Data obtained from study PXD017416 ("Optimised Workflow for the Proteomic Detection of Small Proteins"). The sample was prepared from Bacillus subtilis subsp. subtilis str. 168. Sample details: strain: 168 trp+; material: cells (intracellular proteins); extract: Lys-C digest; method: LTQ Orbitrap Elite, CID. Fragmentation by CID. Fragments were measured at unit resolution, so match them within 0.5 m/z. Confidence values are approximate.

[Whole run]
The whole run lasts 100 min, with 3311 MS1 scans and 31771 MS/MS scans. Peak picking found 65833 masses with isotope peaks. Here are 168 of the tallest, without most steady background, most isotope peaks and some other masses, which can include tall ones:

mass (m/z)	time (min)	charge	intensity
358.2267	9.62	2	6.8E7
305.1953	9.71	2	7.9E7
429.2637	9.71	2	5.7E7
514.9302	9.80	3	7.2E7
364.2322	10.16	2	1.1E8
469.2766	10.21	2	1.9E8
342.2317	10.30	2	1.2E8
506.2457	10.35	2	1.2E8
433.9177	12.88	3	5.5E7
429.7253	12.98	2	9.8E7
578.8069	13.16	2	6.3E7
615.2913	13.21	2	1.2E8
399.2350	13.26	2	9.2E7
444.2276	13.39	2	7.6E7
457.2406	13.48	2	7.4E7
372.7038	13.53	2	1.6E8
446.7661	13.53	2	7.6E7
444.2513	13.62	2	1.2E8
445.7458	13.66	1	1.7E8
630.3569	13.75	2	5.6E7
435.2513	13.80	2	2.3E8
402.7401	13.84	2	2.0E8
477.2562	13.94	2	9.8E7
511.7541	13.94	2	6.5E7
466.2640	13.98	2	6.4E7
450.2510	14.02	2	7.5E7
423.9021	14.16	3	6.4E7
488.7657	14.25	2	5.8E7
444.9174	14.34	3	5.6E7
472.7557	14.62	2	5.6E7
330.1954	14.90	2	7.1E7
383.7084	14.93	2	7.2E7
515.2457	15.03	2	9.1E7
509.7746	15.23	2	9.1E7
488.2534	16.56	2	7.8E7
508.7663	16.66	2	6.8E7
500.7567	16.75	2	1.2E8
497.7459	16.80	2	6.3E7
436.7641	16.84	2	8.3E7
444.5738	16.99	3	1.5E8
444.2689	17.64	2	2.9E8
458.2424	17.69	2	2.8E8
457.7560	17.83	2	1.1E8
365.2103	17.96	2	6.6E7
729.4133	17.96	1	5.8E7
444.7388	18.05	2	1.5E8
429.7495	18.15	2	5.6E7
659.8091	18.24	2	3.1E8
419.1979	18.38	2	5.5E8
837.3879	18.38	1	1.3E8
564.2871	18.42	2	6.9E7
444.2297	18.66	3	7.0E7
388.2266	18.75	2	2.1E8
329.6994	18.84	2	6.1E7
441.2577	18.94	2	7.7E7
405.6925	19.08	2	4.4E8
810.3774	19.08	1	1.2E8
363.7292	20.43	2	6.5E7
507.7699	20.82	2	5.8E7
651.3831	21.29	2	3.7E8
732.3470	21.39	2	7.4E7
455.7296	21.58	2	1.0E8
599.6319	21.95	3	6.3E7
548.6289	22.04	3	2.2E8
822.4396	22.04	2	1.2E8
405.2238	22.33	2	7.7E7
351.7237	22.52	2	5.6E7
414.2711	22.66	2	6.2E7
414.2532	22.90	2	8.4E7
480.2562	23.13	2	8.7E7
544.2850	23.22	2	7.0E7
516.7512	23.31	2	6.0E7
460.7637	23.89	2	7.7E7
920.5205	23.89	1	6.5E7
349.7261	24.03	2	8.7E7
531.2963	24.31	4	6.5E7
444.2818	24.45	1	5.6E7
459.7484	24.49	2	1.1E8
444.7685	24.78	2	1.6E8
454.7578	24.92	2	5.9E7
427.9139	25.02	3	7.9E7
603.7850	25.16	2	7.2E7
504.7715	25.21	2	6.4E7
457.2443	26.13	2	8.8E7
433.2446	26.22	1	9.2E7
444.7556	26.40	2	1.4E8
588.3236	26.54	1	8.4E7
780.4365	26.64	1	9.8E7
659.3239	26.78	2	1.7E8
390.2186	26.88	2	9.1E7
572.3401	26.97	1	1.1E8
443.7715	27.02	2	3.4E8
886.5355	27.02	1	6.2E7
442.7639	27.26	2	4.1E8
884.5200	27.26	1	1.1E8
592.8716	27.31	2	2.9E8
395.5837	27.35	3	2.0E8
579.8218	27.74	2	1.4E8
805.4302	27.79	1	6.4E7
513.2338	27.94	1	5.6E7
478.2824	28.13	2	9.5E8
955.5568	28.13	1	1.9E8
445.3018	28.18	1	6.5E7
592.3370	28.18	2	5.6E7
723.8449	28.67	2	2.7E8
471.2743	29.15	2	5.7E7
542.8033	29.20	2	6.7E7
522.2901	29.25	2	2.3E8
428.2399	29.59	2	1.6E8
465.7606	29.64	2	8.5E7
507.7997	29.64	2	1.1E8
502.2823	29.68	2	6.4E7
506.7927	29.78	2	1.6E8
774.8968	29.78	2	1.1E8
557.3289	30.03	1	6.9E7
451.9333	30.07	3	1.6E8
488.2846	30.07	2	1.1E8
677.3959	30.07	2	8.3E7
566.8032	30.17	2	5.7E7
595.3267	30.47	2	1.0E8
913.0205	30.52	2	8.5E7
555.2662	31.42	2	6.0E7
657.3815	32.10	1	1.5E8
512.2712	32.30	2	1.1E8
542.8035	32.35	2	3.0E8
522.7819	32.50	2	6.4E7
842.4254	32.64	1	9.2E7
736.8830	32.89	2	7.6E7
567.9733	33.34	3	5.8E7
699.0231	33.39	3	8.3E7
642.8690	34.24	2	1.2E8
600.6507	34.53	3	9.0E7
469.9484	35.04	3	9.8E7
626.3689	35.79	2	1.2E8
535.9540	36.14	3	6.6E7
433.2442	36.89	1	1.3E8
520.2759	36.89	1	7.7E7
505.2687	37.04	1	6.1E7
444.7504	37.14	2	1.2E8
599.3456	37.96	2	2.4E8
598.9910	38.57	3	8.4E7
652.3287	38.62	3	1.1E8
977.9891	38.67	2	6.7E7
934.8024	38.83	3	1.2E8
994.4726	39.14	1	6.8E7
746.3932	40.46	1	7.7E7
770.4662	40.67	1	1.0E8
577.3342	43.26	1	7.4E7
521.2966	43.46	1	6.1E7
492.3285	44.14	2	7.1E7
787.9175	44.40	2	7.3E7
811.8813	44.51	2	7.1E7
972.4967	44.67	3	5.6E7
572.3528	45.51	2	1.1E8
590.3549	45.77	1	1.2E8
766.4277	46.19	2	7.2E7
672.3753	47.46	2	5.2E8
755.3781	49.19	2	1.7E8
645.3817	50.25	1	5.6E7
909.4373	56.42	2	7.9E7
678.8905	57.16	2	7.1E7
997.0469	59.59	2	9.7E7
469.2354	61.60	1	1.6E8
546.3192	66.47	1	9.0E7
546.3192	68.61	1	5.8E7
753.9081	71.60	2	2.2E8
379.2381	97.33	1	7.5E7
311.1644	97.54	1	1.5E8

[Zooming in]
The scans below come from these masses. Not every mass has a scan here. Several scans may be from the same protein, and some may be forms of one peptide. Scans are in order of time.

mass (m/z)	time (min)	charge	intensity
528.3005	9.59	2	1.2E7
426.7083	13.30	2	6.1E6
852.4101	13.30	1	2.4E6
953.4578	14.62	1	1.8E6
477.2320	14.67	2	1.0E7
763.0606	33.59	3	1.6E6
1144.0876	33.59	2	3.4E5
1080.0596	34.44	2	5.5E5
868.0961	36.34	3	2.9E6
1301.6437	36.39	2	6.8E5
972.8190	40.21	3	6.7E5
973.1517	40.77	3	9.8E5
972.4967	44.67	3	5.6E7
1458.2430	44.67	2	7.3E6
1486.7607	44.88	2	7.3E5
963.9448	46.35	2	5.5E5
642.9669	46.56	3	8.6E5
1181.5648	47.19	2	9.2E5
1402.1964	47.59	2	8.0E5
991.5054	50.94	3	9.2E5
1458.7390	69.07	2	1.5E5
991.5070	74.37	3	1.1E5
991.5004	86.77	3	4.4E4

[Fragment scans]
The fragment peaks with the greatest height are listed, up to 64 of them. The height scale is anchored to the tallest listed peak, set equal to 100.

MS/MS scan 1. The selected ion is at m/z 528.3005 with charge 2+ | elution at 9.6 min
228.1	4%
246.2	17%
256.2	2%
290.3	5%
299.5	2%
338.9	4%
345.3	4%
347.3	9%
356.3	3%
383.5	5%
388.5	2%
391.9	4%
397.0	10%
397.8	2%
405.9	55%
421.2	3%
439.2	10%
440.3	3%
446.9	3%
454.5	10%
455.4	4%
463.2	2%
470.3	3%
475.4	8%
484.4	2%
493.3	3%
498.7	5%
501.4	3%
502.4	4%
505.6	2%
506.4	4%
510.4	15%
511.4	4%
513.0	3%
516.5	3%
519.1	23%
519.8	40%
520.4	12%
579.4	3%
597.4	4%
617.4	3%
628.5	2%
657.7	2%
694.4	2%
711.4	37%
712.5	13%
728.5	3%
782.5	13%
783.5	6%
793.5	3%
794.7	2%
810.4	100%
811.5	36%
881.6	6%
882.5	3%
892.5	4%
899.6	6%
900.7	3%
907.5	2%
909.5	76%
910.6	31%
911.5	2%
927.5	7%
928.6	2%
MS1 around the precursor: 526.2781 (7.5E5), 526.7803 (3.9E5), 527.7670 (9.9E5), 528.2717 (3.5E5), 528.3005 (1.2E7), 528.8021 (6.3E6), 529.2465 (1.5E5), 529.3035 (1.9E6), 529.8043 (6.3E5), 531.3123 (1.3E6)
Proposed peptide: RGPQASNVVK
Assignment confidence: near certain
Peaks accounted for: 810.4 (b8); 909.5 (b9); 405.9 (b8++); 711.4 (b7); 811.5 (b8 isotope); 910.6 (b9 isotope); 519.1 (precursor-H2O++); 246.2 (y2); 510.4 (b5); 712.5 (b7 isotope); 782.5 (a8); 439.2 (b4); 347.3 (b7-H2O++); 899.6 (y9); 345.3 (y3); 892.5 (b9-NH3); 597.4 (b6); 511.4 (b5 isotope); 493.3 (b5-NH3); 900.7 (y9 isotope); 421.2 (b4-H2O); 793.5 (b8-NH3); 440.3 (b4 isotope); 579.4 (b6-H2O); 728.5 (y7-NH3); 617.4 (y6); 694.4 (b7-NH3)

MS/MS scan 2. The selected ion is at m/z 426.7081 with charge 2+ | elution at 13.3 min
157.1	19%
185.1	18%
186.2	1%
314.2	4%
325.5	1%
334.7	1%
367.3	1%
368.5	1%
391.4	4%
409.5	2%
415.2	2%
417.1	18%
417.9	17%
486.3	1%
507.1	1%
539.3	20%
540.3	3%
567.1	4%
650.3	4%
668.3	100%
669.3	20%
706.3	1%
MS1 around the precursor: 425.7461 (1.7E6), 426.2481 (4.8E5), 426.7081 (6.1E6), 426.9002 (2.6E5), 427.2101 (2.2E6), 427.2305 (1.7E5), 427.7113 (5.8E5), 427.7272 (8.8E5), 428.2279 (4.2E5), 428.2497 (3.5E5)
Proposed peptide: AIEGDGYK
Assignment confidence: near certain
Peaks accounted for: 668.3 (y6); 669.3 (y6 isotope); 539.3 (y5); 157.1 (a2); 185.1 (b2); 391.4 (y7++); 314.2 (b3); 650.3 (y6-H2O); 540.3 (y5 isotope); 706.3 (b7)

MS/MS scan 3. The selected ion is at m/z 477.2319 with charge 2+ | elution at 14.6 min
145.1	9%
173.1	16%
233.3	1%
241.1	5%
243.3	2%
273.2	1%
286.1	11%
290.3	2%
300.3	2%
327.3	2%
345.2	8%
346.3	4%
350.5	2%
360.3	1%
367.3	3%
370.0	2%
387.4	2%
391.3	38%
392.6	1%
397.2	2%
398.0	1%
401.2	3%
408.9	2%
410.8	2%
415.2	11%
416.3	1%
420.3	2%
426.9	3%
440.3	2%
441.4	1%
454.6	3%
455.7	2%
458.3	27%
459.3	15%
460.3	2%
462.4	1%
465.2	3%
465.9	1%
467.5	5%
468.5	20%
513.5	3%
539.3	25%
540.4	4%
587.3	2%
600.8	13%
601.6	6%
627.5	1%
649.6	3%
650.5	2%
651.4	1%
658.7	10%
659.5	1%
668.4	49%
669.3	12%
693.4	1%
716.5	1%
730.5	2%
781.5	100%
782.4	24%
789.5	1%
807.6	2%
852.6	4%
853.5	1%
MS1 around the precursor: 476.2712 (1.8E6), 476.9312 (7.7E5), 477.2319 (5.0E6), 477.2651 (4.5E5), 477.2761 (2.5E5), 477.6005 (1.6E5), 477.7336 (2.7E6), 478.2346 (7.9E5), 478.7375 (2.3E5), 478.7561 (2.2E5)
Against scan 2, this peptide measures about 101.05 Da heavier. The peaks in common include scan 2's y5, y6 and y7++. Moved by the same mass: scan 2's b2 to 286.1 (b3 here), b3 to 415.2 (b4 here).
Proposed peptide: TAIEGDGYK
Assignment confidence: near certain
Peaks accounted for: 781.5 (y7); 668.4 (y6); 391.3 (y7++); 539.3 (y5); 782.4 (y7 isotope); 468.5 (precursor-H2O++); 173.1 (b2); 669.3 (y6 isotope); 415.2 (b4); 286.1 (b3); 145.1 (a2); 540.4 (y5 isotope); 852.6 (y8); 465.2 (y4-NH3); 367.3 (y3); 426.9 (y8++); 397.2 (b4-H2O); 387.4 (a4); 416.3 (b4 isotope); 853.5 (y8 isotope)

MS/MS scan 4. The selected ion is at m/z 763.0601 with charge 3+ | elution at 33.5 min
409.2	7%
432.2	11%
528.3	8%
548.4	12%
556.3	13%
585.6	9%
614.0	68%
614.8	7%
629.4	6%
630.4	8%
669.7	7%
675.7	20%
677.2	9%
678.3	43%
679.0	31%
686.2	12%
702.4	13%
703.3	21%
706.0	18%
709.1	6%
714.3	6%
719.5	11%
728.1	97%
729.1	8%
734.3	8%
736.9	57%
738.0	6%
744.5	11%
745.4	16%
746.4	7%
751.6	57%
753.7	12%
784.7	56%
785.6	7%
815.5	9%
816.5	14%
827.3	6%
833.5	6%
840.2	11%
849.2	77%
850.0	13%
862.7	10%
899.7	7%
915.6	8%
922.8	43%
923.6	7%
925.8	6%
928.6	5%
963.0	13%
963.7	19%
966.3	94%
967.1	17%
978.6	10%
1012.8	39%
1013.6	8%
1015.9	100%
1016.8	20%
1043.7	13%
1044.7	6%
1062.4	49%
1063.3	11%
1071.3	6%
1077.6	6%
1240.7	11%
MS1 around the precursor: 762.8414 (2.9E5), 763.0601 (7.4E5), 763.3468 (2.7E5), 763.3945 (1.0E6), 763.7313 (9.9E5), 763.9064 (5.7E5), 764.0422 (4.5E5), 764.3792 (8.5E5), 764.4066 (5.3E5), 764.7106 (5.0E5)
Proposed peptide: QEVSFEIVEGNRGPQASNVVK
Assignment confidence: near certain
Peaks accounted for: 1015.9 (y19++); 728.1 (y14++); 966.3 (y18++); 849.2 (y16++); 614.0 (y12++); 784.7 (y15++); 922.8 (y17++); 678.3 (y13++); 703.3 (b6-NH3); 745.4 (y7); 816.5 (b7-NH3); 963.0 (b18-H2O++); 702.4 (b6-H2O); 815.5 (b7-H2O); 585.6 (y11++); 528.3 (y10++ or y5-H2O); 899.7 (y9); 746.4 (y7 isotope); 833.5 (b7)

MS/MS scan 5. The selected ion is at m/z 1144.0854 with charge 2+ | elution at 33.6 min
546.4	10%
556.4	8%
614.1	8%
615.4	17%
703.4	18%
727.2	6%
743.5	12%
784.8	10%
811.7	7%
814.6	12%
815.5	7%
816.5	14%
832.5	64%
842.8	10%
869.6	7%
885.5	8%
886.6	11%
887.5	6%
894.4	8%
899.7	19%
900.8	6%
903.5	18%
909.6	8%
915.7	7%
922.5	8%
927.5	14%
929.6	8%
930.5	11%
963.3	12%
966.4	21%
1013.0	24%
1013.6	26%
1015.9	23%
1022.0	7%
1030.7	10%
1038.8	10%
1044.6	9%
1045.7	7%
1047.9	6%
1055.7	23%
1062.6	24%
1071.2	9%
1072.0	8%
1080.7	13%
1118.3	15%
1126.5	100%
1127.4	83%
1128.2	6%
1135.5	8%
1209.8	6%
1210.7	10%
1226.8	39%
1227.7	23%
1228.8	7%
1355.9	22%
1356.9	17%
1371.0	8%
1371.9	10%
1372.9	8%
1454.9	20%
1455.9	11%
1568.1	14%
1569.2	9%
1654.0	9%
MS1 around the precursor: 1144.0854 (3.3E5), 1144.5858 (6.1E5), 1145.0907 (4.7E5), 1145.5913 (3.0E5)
The same neutral mass as scan 4, in a different charge state and at about the same time. Recurring here: scan 4's y9, y12++, y15++, y17++, y18++ and y19++.
Proposed peptide: QEVSFEIVEGNRGPQASNVVK
Assignment confidence: near certain
Peaks accounted for: 1226.8 (y12); 1055.7 (y10); 1015.9 (y19++); 1227.7 (y12 isotope); 1355.9 (y13); 966.4 (y18++); 1454.9 (y14); 899.7 (y9); 703.4 (b6-NH3); 1356.9 (y13 isotope); 816.5 (b7-NH3); 1568.1 (y15); 1455.9 (y14 isotope); 1371.9 (b12-NH3); 784.8 (y15++); 546.4 (y5); 1038.8 (y10-NH3); 842.8 (y8); 1654.0 (b15-NH3); 1071.2 (b20++ or y20-H2O++); 1044.6 (b9-NH3); 1569.2 (y15 isotope); 1372.9 (b12-NH3 isotope); 1135.5 (precursor-H2O++); 922.5 (y17++); 1371.0 (b12-H2O); 614.1 (y12++); 915.7 (b8-NH3); 1045.7 (b9-NH3 isotope); 1209.8 (y12-NH3); 900.8 (y9 isotope)

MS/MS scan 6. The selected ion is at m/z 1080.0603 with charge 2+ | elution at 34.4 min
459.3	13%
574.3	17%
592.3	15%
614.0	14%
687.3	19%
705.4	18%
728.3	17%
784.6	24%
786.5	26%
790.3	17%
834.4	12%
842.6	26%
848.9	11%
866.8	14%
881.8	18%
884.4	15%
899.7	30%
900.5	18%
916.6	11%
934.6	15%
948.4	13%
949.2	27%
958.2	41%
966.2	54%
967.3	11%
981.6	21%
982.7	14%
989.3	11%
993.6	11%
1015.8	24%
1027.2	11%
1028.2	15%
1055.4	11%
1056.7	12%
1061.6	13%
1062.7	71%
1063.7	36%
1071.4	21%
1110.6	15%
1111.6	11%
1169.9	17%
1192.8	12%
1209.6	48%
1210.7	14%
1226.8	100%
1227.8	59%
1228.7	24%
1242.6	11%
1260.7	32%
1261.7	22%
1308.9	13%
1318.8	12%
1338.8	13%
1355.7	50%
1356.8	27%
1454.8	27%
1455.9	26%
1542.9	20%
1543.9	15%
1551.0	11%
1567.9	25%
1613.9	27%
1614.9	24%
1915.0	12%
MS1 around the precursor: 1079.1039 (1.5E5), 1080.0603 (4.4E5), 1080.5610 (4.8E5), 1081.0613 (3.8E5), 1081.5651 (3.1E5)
Relative to scan 5, this peptide measures about 128.05 Da lighter. Shared peaks include that scan's y12, y12++, y13, y14, y15, y15++, y18++ and y19++.
Proposed peptide: EVSFEIVEGNRGPQASNVVK
Assignment confidence: near certain
Peaks accounted for: 1226.8 (y12); 1227.8 (y12 isotope); 966.2 (y18++); 1355.7 (y13); 1209.6 (y12-NH3); 1260.7 (b11); 899.7 (y9); 1356.8 (y13 isotope); 1613.9 (b15); 1454.8 (y14); 786.5 (b7-H2O); 1455.9 (y14 isotope); 842.6 (y8); 1567.9 (y15); 784.6 (y15++); 1015.8 (y19++); 1614.9 (b15 isotope); 1261.7 (b11 isotope); 1071.4 (precursor-H2O++); 1542.9 (b14); 687.3 (b6-H2O); 705.4 (b6); 900.5 (y9 isotope); 1169.9 (y11); 574.3 (b5-H2O); 728.3 (y14++ or y7-NH3); 592.3 (b5); 1543.9 (b14 isotope); 614.0 (y12++); 1210.7 (y12-NH3 isotope); 459.3 (y4); 1338.8 (y13-NH3); 1242.6 (b11-H2O); 848.9 (y16++)

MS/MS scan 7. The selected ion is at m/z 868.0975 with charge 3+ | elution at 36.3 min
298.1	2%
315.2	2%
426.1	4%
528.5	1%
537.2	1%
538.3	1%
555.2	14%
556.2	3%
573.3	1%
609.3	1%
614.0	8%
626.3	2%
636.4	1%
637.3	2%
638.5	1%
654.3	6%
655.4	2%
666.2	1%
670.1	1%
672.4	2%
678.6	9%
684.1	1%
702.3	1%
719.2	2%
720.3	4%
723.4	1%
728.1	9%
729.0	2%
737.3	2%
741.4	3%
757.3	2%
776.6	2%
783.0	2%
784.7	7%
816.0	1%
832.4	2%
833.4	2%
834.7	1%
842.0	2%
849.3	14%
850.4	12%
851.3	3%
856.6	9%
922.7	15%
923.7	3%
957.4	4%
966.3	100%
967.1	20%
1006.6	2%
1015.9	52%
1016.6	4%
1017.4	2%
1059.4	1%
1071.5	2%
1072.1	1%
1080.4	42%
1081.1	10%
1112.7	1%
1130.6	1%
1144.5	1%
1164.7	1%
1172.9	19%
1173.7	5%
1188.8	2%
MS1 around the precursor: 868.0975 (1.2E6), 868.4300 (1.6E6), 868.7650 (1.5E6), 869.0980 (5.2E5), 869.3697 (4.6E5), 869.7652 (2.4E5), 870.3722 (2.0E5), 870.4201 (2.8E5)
Against scan 4, this peptide measures about 315.11 Da heavier. Recurring here: scan 4's y12++, y13++, y14++, y15++, y16++, y17++, y18++ and y19++.
Proposed peptide: EEGQEVSFEIVEGNRGPQASNVVK
Assignment confidence: near certain
Peaks accounted for: 966.3 (y18++); 1015.9 (y19++); 1080.4 (y20++); 1172.9 (y22++); 922.7 (y17++); 555.2 (b5-H2O); 849.3 (y16++); 728.1 (y14++); 678.6 (y13++); 614.0 (y12++); 784.7 (y15++); 654.3 (b6-H2O); 426.1 (b4-H2O); 741.4 (b7-H2O); 298.1 (b3-H2O); 655.4 (b6-H2O isotope)

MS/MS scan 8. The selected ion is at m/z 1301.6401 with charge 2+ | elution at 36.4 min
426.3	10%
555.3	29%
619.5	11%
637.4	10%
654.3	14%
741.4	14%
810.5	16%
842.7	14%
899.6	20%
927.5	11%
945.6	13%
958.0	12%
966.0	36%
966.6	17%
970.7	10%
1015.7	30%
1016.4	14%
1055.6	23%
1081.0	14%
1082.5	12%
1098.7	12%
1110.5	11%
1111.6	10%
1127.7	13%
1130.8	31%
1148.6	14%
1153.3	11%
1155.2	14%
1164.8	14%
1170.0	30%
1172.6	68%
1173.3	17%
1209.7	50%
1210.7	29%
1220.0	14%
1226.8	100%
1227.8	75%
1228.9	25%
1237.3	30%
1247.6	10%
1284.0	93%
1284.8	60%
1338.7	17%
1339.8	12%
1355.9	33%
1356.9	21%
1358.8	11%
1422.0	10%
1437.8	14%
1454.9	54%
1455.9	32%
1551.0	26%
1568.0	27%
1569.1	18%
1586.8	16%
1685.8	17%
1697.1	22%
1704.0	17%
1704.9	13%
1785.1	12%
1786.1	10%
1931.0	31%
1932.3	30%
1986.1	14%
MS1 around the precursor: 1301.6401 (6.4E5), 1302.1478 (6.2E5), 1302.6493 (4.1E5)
The same neutral mass as scan 7, at another charge and at about the same time. The peaks in common include that scan's y18++, y19++ and y22++.
Proposed peptide: EEGQEVSFEIVEGNRGPQASNVVK
Assignment confidence: near certain
Peaks accounted for: 1226.8 (y12); 1227.8 (y12 isotope); 1172.6 (y22++); 1454.9 (y14); 966.0 (y18++); 1355.9 (y13); 1455.9 (y14 isotope); 1931.0 (y18); 1170.0 (y11); 1237.3 (y23++); 1015.7 (y19++); 555.3 (b5-H2O); 1568.0 (y15); 1551.0 (y15-NH3); 1055.6 (y10); 1697.1 (y16); 1356.9 (y13 isotope); 899.6 (y9); 1569.1 (y15 isotope); 1704.0 (b15); 1685.8 (b15-H2O); 654.3 (b6-H2O); 1437.8 (y14-NH3); 842.7 (y8); 1148.6 (b10); 1986.1 (b18); 741.4 (b7-H2O); 1704.9 (b15 isotope); 1358.8 (b12-H2O); 426.3 (b4-H2O); 1247.6 (b11)

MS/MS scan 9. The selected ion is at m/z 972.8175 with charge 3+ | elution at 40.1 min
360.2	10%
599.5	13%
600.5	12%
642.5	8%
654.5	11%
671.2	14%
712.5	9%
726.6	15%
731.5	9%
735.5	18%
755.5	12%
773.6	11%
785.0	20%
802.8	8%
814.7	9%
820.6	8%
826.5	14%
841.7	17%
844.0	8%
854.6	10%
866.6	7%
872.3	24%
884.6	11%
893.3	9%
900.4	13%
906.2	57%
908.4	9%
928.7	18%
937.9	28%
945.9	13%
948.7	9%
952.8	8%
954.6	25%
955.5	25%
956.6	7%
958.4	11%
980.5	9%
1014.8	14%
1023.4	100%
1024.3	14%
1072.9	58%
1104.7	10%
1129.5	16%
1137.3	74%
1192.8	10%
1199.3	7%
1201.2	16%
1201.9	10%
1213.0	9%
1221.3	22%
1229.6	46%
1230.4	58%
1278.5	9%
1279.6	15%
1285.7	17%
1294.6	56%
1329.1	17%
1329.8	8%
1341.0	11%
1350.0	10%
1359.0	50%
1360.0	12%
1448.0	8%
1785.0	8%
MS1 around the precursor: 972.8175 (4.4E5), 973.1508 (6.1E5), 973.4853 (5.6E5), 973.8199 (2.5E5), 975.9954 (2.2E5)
Proposed peptide: SLEEGQEVSFEIVEGN[Deamidated]RGPQASNVVKL
Assignment confidence: toss-up
Other contenders: SLEEGQEVSFEIVEGNRGPQASN[Deamidated]VVKL (long shot); SLEEGQEVSFEIVEGNRGPQ[Deamidated]ASNVVKL (long shot)
Same sequence; the site is what is uncertain.
Fragments explained for the leading candidate: 1023.4 (y19++); 1137.3 (y21++); 1072.9 (y20++); 906.2 (y17++); 1294.6 (y24++); 1359.0 (y25++); 1229.6 (y23++); 872.3 (b8); 785.0 (y15++); 735.5 (y14++); 1329.1 (b25++); 841.7 (y16++); 1129.5 (b21++); 1201.2 (y22++); 1279.6 (b24++); 671.2 (y13++); 952.8 (b17++)

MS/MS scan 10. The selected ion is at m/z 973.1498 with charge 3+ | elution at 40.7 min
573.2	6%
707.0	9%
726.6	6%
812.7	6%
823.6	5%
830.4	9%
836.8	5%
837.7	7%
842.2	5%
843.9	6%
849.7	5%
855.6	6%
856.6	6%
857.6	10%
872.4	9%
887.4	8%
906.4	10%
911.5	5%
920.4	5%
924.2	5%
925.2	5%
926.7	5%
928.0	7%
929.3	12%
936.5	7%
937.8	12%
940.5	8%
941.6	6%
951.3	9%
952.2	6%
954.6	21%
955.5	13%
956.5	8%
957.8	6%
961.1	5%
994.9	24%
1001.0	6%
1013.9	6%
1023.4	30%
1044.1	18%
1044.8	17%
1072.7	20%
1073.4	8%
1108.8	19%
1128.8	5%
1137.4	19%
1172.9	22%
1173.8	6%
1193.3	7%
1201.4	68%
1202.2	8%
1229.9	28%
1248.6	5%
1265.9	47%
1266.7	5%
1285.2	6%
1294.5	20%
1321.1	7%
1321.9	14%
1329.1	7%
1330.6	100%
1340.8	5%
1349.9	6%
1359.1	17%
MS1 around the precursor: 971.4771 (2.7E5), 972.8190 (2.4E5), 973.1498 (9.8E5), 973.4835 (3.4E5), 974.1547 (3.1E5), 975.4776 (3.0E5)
Proposed peptide: SLEEGQEVSFEIVEGN[Deamidated]RGPQASN[Deamidated]VVKL
Assignment confidence: long shot
Other contenders: SLEEGQEVSFEIVEGNRGPQ[Deamidated]ASN[Deamidated]VVKL (long shot); SLEEGQ[Deamidated]EVSFEIVEGNRGPQASN[Deamidated]VVKL (long shot); SLEEGQEVSFEIVEGN[Deamidated]RGPQ[Deamidated]ASNVVKL (long shot)
Same sequence; the site is what is uncertain.
Fragments explained for the leading candidate: 1330.6 (b12-H2O); 1201.4 (y22++); 1023.4 (y19++); 1172.9 (b22++); 1294.5 (y24++); 1359.1 (y25++); 872.4 (b8); 842.2 (y16++)

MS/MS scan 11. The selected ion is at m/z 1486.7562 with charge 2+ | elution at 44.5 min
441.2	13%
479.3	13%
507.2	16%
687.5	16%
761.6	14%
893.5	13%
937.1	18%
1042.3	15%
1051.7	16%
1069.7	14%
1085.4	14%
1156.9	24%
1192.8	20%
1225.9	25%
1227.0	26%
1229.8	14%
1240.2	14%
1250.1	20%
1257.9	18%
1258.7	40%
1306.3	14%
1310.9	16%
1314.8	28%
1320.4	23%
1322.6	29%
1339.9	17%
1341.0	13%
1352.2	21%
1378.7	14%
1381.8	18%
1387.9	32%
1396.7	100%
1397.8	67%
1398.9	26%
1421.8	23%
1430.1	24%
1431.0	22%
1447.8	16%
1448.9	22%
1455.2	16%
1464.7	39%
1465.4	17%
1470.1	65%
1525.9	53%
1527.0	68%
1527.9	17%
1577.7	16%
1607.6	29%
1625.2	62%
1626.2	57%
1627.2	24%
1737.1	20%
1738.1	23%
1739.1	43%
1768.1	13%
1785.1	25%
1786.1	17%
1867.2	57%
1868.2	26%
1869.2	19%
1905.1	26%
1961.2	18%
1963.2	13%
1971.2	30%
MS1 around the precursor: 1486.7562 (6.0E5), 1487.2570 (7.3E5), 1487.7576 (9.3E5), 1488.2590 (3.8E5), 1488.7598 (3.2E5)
Proposed peptide: SLEEGQEVSFEIVEGNRGPQASNVVK[Carbamidomethyl]L
Assignment confidence: long shot
Peaks accounted for: 1396.7 (y13); 1397.8 (y13 isotope); 1625.2 (y15); 1626.2 (y15 isotope); 1867.2 (y17); 1525.9 (y14); 1868.2 (y17 isotope); 1225.9 (y11); 1738.1 (y16); 1961.2 (b18); 1257.9 (y23++); 1339.9 (y12); 1447.8 (b13); 1069.7 (y10); 1341.0 (y12 isotope)

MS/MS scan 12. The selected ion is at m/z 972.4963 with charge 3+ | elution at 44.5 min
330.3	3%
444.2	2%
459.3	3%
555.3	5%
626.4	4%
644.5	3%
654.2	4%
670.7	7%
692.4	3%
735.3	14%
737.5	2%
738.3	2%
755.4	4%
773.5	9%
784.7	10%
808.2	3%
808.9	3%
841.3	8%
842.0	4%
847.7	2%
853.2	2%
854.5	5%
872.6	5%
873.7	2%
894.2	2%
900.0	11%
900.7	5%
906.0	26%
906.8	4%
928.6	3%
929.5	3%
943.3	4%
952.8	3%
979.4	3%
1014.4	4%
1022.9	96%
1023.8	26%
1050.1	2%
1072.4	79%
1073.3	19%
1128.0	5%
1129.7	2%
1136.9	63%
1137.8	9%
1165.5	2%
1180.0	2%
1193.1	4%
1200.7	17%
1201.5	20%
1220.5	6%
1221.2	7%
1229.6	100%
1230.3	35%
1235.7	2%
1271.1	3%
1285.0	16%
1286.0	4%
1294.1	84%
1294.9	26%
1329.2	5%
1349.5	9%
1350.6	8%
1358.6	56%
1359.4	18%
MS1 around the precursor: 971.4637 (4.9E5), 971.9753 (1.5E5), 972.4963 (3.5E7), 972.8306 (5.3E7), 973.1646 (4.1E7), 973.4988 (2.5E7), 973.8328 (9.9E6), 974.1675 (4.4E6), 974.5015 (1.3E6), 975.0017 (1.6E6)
Proposed peptide: SLEEGQEVSFEIVEGNRGPQASNVVKL
Assignment confidence: near certain
Peaks accounted for: 1229.6 (b23++ or y23++); 1022.9 (y19++); 1294.1 (y24++); 1072.4 (y20++); 1136.9 (y21++); 1358.6 (y25++); 1200.7 (y22++); 1285.0 (y24-H2O++ or y24-NH3++); 735.3 (y14++); 900.0 (y25-H2O+++); 784.7 (y15++); 773.5 (b7); 1349.5 (y25-H2O++); 841.3 (y16++); 872.6 (b8); 626.4 (b6-H2O); 755.4 (b7-H2O); 952.8 (b17++); 459.3 (b4); 644.5 (b6); 1235.7 (b11); 873.7 (b8 isotope)

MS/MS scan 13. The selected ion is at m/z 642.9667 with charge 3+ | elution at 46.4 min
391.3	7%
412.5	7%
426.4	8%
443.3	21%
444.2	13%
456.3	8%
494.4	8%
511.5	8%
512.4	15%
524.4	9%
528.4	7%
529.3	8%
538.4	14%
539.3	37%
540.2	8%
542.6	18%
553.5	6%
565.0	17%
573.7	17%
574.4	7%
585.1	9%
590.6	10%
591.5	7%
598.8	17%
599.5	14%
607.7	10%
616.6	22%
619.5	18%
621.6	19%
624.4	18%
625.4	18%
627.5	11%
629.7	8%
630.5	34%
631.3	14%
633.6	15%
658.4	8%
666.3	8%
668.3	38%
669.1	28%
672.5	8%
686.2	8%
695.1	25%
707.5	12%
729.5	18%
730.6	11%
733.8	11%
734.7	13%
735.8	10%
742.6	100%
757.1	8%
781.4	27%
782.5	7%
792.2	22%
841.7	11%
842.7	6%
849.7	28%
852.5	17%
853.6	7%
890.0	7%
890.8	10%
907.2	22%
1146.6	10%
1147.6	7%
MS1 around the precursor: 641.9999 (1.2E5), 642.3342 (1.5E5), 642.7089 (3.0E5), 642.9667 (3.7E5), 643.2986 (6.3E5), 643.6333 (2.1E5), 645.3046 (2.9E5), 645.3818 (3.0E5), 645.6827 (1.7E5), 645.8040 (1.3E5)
Relative to scan 3, the neutral mass is about 973.43 Da heavier. Recurring here: scan 3's y5, y6, y7, y7++ and y8. Moved by the same mass: scan 3's b2 to 1146.6 (b11 here).
Proposed peptide: GGDDVFVHFTAIEGDGYK
Assignment confidence: near certain
Peaks accounted for: 742.6 (y13++); 668.3 (y6); 539.3 (y5); 630.5 (b12++); 849.7 (y15++); 781.4 (y7); 695.1 (b13++); 792.2 (y14++); 907.2 (y16++); 621.6 (b12-H2O++); 619.5 (y11++); 852.5 (y8); 573.7 (b11++); 565.0 (b11-H2O++); 538.4 (b10++); 890.8 (b17++); 1146.6 (b11); 529.3 (b10-H2O++); 540.2 (y5 isotope); 853.6 (y8 isotope); 1147.6 (b11 isotope); 782.5 (y7 isotope); 391.3 (y7++); 528.4 (y14+++)

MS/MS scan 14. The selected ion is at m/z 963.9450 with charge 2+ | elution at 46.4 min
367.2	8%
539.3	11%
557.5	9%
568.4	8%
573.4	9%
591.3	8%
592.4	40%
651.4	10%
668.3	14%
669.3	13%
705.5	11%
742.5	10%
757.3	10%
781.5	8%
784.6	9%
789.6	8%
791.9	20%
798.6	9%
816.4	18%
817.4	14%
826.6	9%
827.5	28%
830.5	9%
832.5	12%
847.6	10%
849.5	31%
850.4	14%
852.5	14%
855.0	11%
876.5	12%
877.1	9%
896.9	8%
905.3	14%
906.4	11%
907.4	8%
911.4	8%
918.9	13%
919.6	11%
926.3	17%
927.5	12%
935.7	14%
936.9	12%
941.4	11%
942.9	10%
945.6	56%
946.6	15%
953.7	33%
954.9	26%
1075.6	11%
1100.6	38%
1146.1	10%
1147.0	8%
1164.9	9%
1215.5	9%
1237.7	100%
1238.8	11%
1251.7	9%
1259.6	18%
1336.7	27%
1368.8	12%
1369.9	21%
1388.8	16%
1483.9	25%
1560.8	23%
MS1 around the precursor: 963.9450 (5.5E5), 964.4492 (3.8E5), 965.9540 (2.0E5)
Same neutral mass as scan 13, at another charge and at about the same time. The peaks in common include scan 13's y5, y6, y7, y8, y13++ and y15++.
Proposed peptide: GGDDVFVHFTAIEGDGYK
Assignment confidence: near certain
Peaks accounted for: 1237.7 (y11); 1100.6 (y10); 953.7 (y9); 849.5 (y15++); 827.5 (b8); 1336.7 (y12); 1483.9 (y13); 1560.8 (b15); 1259.6 (b12); 1388.8 (b13); 668.3 (y6); 935.7 (y17++); 852.5 (y8); 1075.6 (b10); 539.3 (y5); 1238.8 (y11 isotope); 742.5 (y13++); 781.5 (y7); 591.3 (b6); 367.2 (y3)

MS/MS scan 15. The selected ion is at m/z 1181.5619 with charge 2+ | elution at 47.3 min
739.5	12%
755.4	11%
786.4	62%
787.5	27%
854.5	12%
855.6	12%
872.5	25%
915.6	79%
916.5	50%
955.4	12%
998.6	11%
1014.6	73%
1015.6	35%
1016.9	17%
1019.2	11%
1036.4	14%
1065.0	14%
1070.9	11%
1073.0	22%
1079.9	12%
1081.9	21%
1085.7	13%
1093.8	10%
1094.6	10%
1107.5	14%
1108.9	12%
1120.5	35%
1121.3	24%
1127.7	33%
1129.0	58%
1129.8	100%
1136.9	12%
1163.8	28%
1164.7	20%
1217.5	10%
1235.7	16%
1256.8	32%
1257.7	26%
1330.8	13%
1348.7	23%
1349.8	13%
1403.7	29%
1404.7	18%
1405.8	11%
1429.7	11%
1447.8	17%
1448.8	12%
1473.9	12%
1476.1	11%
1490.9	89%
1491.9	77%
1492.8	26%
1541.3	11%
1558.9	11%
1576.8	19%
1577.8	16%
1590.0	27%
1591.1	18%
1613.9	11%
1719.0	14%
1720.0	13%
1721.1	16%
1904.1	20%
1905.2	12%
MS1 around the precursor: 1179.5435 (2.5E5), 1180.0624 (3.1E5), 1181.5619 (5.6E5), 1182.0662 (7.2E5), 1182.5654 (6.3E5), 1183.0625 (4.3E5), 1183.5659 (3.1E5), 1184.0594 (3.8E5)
Compared with scan 12, the neutral mass is about 553.36 Da lighter. Recurring here: scan 12's b8 and b11. Moved by the same mass, divided by the ion's charge: scan 12's y25++ to 1081.9 (y20++ here).
Proposed peptide: SLEEGQEVSFEIVEGNRGPQAS
Assignment confidence: near certain
Peaks accounted for: 1490.9 (y14); 915.6 (y9); 1491.9 (y14 isotope); 1014.6 (y10); 786.4 (y8); 916.5 (y9 isotope); 1015.6 (y10 isotope); 1127.7 (y11); 1256.8 (y12); 1403.7 (y13); 787.5 (y8 isotope); 1590.0 (y15); 1257.7 (y12 isotope); 872.5 (b8); 1348.7 (b12); 1081.9 (y20++); 1904.1 (y18 or b17); 1576.8 (b14); 1591.1 (y15 isotope); 1404.7 (y13 isotope); 1447.8 (b13); 1235.7 (b11); 1577.8 (b14 isotope); 1719.0 (y16); 1720.0 (y16 isotope); 1330.8 (b12-H2O); 1349.8 (b12 isotope); 1448.8 (b13 isotope); 854.5 (b8-H2O); 1558.9 (b14-H2O); 1429.7 (b13-H2O); 755.4 (b7-H2O); 1217.5 (b11-H2O); 1093.8 (b20++)

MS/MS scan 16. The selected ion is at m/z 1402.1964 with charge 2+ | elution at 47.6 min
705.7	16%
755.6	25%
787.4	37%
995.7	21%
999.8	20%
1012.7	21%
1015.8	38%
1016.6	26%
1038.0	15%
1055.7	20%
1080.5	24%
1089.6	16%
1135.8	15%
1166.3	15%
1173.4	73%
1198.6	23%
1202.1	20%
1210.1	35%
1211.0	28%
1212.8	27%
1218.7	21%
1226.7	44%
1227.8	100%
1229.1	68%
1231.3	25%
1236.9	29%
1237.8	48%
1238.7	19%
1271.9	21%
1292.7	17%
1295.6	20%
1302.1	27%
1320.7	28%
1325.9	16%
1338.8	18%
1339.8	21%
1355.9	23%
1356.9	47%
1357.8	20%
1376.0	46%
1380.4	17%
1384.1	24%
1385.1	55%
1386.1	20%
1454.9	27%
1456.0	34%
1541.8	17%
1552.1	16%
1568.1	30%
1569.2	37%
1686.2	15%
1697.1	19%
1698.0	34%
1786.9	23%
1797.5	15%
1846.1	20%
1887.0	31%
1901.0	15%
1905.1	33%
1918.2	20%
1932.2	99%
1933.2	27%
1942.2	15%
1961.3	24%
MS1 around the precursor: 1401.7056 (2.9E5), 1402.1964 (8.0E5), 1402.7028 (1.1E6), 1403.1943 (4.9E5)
Compared with scan 15, this peptide measures about 441.27 Da heavier. Shifted by that mass: that scan's y8 to 1227.8 (y12 here), y9 to 1356.9 (y13 here), y10 to 1456.0 (y14 here), y11 to 1569.2 (y15 here), y12 to 1698.0 (y16 here).
Proposed peptide: SLEEGQEVSFEIVEGN[Deamidated]RGPQASNVVK
Assignment confidence: likely
Other contenders: SLEEGQEVSFEIVEGNRGPQASN[Deamidated]VVK (long shot); SLEEGQEVSFEIVEGNRGPQ[Deamidated]ASNVVK (long shot)
Same sequence; the site is what is uncertain.
Fragments explained for the leading candidate: 1227.8 (y12); 1932.2 (y18); 1173.4 (y22++ or b22++); 1237.8 (y23++); 1356.9 (y13); 1569.2 (y15); 1698.0 (y16); 1456.0 (y14); 1905.1 (b17); 1887.0 (b17-H2O); 1933.2 (y18 isotope); 755.6 (b7-H2O); 1339.8 (y13-NH3); 1218.7 (b11-NH3); 1357.8 (y13 isotope); 1055.7 (y10); 1338.8 (y13-H2O); 1552.1 (y15-NH3); 1089.6 (b10-NH3)

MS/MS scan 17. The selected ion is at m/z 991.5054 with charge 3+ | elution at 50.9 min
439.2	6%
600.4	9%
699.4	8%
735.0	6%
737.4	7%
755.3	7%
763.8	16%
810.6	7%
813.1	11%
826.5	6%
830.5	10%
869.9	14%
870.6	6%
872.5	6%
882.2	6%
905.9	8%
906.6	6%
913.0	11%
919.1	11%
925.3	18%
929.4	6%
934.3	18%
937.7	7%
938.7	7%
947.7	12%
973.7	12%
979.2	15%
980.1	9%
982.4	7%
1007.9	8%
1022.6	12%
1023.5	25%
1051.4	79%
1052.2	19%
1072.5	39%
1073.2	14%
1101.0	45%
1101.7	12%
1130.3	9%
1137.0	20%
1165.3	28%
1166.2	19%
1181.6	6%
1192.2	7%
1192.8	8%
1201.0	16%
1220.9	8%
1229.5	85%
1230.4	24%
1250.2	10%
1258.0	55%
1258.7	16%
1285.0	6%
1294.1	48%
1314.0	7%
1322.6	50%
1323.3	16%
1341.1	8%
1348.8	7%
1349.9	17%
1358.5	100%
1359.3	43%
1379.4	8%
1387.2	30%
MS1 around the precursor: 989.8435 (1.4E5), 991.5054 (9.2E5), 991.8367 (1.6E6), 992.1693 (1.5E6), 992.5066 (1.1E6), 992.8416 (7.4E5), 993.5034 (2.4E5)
Proposed peptide: unknown

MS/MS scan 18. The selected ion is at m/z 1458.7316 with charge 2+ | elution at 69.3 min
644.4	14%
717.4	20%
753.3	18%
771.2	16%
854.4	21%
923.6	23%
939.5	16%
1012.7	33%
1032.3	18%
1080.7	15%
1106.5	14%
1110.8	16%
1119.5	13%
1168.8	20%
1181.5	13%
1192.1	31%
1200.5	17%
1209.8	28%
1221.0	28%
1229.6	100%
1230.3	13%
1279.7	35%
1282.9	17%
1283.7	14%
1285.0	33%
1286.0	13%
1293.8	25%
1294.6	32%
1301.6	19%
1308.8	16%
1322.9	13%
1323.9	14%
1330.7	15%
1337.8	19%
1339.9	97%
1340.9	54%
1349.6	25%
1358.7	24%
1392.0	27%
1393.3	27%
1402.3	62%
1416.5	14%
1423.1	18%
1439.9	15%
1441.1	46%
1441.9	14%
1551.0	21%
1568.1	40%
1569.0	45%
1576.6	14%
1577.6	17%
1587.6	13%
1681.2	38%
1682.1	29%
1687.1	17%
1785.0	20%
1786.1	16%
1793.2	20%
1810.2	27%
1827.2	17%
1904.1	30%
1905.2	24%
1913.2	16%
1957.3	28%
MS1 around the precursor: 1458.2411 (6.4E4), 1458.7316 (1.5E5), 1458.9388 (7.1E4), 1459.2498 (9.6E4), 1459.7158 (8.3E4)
Proposed peptide: SLEEGQEVSFEIVEGN[Deamidated]RGPQASNVVKL
Assignment confidence: long shot
Other contenders: SLEEGQ[Deamidated]EVSFEIVEGNRGPQASNVVKL (long shot); SLEEGQEVSFEIVEGNRGPQASN[Deamidated]VVKL (long shot); SLEEGQEVSFEIVEGNRGPQ[Deamidated]ASNVVKL (long shot)
Same sequence; the site is what is uncertain.
Fragments explained for the leading candidate: 1340.9 (y13); 1569.0 (y15); 1279.7 (b24++); 1012.7 (y10); 1294.6 (y24++); 1551.0 (y15-H2O); 1793.2 (y17-H2O); 1168.8 (y11); 1330.7 (b12-H2O); 1106.5 (b10); 644.4 (b6); 1323.9 (y13-NH3); 1322.9 (y13-H2O)

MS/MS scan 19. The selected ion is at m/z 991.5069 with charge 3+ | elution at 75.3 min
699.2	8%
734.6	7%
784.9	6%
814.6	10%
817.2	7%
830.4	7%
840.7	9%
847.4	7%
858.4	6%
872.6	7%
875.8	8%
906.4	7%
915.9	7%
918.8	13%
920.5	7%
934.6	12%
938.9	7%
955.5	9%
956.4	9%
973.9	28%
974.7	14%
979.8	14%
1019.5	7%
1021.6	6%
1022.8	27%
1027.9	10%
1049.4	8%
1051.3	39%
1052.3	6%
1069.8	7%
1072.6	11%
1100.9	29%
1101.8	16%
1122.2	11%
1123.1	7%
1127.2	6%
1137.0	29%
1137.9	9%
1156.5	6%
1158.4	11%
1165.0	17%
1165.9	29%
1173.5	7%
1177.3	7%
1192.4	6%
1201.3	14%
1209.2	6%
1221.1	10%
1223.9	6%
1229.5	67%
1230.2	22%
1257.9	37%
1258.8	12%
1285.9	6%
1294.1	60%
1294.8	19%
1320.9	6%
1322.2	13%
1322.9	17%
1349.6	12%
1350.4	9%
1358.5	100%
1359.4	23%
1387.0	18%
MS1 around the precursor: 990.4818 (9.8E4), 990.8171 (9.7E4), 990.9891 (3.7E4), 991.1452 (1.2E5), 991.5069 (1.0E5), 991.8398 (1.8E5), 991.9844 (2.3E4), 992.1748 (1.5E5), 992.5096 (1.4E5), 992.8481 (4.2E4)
Proposed peptide: SLEEGQEVSFE[Carbamidomethyl]IVEGNRGPQASNVVKL
Assignment confidence: toss-up
Other contenders: SLEEGQE[Carbamidomethyl]VSFEIVEGNRGPQASNVVKL (long shot); SLEEGQEVSFEIVE[Carbamidomethyl]GNRGPQASNVVKL (long shot)
Same sequence; the site is what is uncertain.
Fragments explained for the leading candidate: 1229.5 (y22++); 1051.3 (y19++); 1257.9 (y23++ or b23++); 1100.9 (y20++); 1387.0 (y25++); 1165.0 (y21++); 1201.3 (b22++); 1322.2 (y24++); 1122.2 (b20++); 955.5 (y9); 872.6 (b8); 858.4 (y8)

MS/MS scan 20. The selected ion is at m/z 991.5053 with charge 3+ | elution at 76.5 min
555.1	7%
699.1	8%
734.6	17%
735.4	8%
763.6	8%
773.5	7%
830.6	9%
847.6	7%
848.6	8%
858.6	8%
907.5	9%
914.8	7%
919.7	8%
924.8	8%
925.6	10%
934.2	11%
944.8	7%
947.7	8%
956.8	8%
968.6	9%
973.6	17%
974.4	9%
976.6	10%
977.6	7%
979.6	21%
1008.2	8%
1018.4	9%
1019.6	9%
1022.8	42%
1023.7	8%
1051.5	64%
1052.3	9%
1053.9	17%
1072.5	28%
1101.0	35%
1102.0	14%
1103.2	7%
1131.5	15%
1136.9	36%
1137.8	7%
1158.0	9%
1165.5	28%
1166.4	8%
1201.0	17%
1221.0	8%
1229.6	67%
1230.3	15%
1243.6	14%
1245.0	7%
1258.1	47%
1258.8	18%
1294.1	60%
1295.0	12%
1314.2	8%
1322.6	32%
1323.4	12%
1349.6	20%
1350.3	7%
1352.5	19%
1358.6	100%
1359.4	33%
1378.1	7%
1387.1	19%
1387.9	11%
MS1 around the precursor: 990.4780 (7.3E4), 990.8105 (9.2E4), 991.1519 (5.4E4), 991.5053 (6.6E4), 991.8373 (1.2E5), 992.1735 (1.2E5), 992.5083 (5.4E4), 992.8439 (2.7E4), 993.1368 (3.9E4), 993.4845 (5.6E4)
Proposed peptide: SLE[Carbamidomethyl]EGQEVSFEIVEGNRGPQASNVVKL
Assignment confidence: long shot
Other contenders: SLEE[Carbamidomethyl]GQEVSFEIVEGNRGPQASNVVKL (long shot); SLEEGQEVSFE[Carbamidomethyl]IVEGNRGPQASNVVKL (long shot)
Same sequence; the site is what is uncertain.
Fragments explained for the leading candidate: 1229.6 (y23++); 1294.1 (y24++); 1258.1 (b23++); 1022.8 (y19++); 1136.9 (y21++); 1072.5 (y20++); 1387.1 (y25++); 1201.0 (b22++ or y22++); 1158.0 (b21++); 858.6 (y8)

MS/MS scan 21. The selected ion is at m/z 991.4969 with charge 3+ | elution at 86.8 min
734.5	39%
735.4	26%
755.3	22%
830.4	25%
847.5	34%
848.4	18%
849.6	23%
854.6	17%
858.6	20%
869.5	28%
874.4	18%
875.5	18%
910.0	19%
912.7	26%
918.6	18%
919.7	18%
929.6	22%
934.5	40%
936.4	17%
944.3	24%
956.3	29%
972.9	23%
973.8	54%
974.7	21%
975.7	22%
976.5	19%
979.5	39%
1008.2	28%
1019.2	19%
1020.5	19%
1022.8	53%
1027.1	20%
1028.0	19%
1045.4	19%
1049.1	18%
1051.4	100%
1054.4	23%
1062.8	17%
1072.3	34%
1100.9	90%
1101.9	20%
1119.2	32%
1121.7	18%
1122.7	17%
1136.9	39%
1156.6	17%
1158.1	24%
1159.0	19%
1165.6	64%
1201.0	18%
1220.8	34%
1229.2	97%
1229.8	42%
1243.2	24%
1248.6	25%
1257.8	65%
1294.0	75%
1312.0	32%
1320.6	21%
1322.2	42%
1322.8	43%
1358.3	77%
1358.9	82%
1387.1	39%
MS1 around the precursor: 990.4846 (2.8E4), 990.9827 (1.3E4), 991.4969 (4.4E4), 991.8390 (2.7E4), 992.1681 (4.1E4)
Proposed peptide: unidentified

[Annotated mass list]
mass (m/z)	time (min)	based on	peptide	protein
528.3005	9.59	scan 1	RGPQASNVVK	cspD
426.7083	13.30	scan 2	AIEGDGYK	cspD
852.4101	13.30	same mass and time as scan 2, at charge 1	AIEGDGYK	cspD
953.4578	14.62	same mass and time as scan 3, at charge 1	TAIEGDGYK	cspD
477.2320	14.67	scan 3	TAIEGDGYK	cspD
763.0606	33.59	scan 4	QEVSFEIVEGNRGPQASNVVK	cspD
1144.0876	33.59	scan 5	QEVSFEIVEGNRGPQASNVVK	cspD
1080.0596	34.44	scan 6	EVSFEIVEGNRGPQASNVVK	cspD
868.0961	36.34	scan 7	EEGQEVSFEIVEGNRGPQASNVVK	cspD
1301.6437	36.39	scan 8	EEGQEVSFEIVEGNRGPQASNVVK	cspD
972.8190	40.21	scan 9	SLEEGQEVSFEIVEGN[Deamidated]RGPQASNVVKL (site uncertain)	cspD
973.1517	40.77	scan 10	SLEEGQEVSFEIVEGN[Deamidated]RGPQASN[Deamidated]VVKL (only a guess)	cspD, if the peptide is right
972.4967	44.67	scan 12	SLEEGQEVSFEIVEGNRGPQASNVVKL	cspD
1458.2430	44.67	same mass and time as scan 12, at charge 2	SLEEGQEVSFEIVEGNRGPQASNVVKL	cspD
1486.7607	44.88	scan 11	SLEEGQEVSFEIVEGNRGPQASNVVK[Carbamidomethyl]L (only a guess)	cspD, if the peptide is right
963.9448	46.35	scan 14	GGDDVFVHFTAIEGDGYK	cspD
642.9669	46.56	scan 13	GGDDVFVHFTAIEGDGYK	cspD
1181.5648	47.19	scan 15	SLEEGQEVSFEIVEGNRGPQAS	cspD
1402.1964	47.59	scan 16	SLEEGQEVSFEIVEGN[Deamidated]RGPQASNVVK (site uncertain)	cspD
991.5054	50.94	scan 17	unknown	-
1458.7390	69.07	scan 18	SLEEGQEVSFEIVEGN[Deamidated]RGPQASNVVKL (site uncertain)	cspD
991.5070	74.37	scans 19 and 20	SLEEGQEVSFE[Carbamidomethyl]IVEGNRGPQASNVVKL (only a guess)	cspD, if the peptide is right
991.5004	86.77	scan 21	unknown	-

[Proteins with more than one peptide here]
- Scans 1, 2, 3, 4, 5, 6, 7, 8, 9, 12, 13, 14, 15, 16 and 18: 10 peptides of Cold shock protein CspD (cspD, P51777). These scans cover residues 22-66 of its 66 residues. Scans 10, 11, 19 and 20 may belong here too.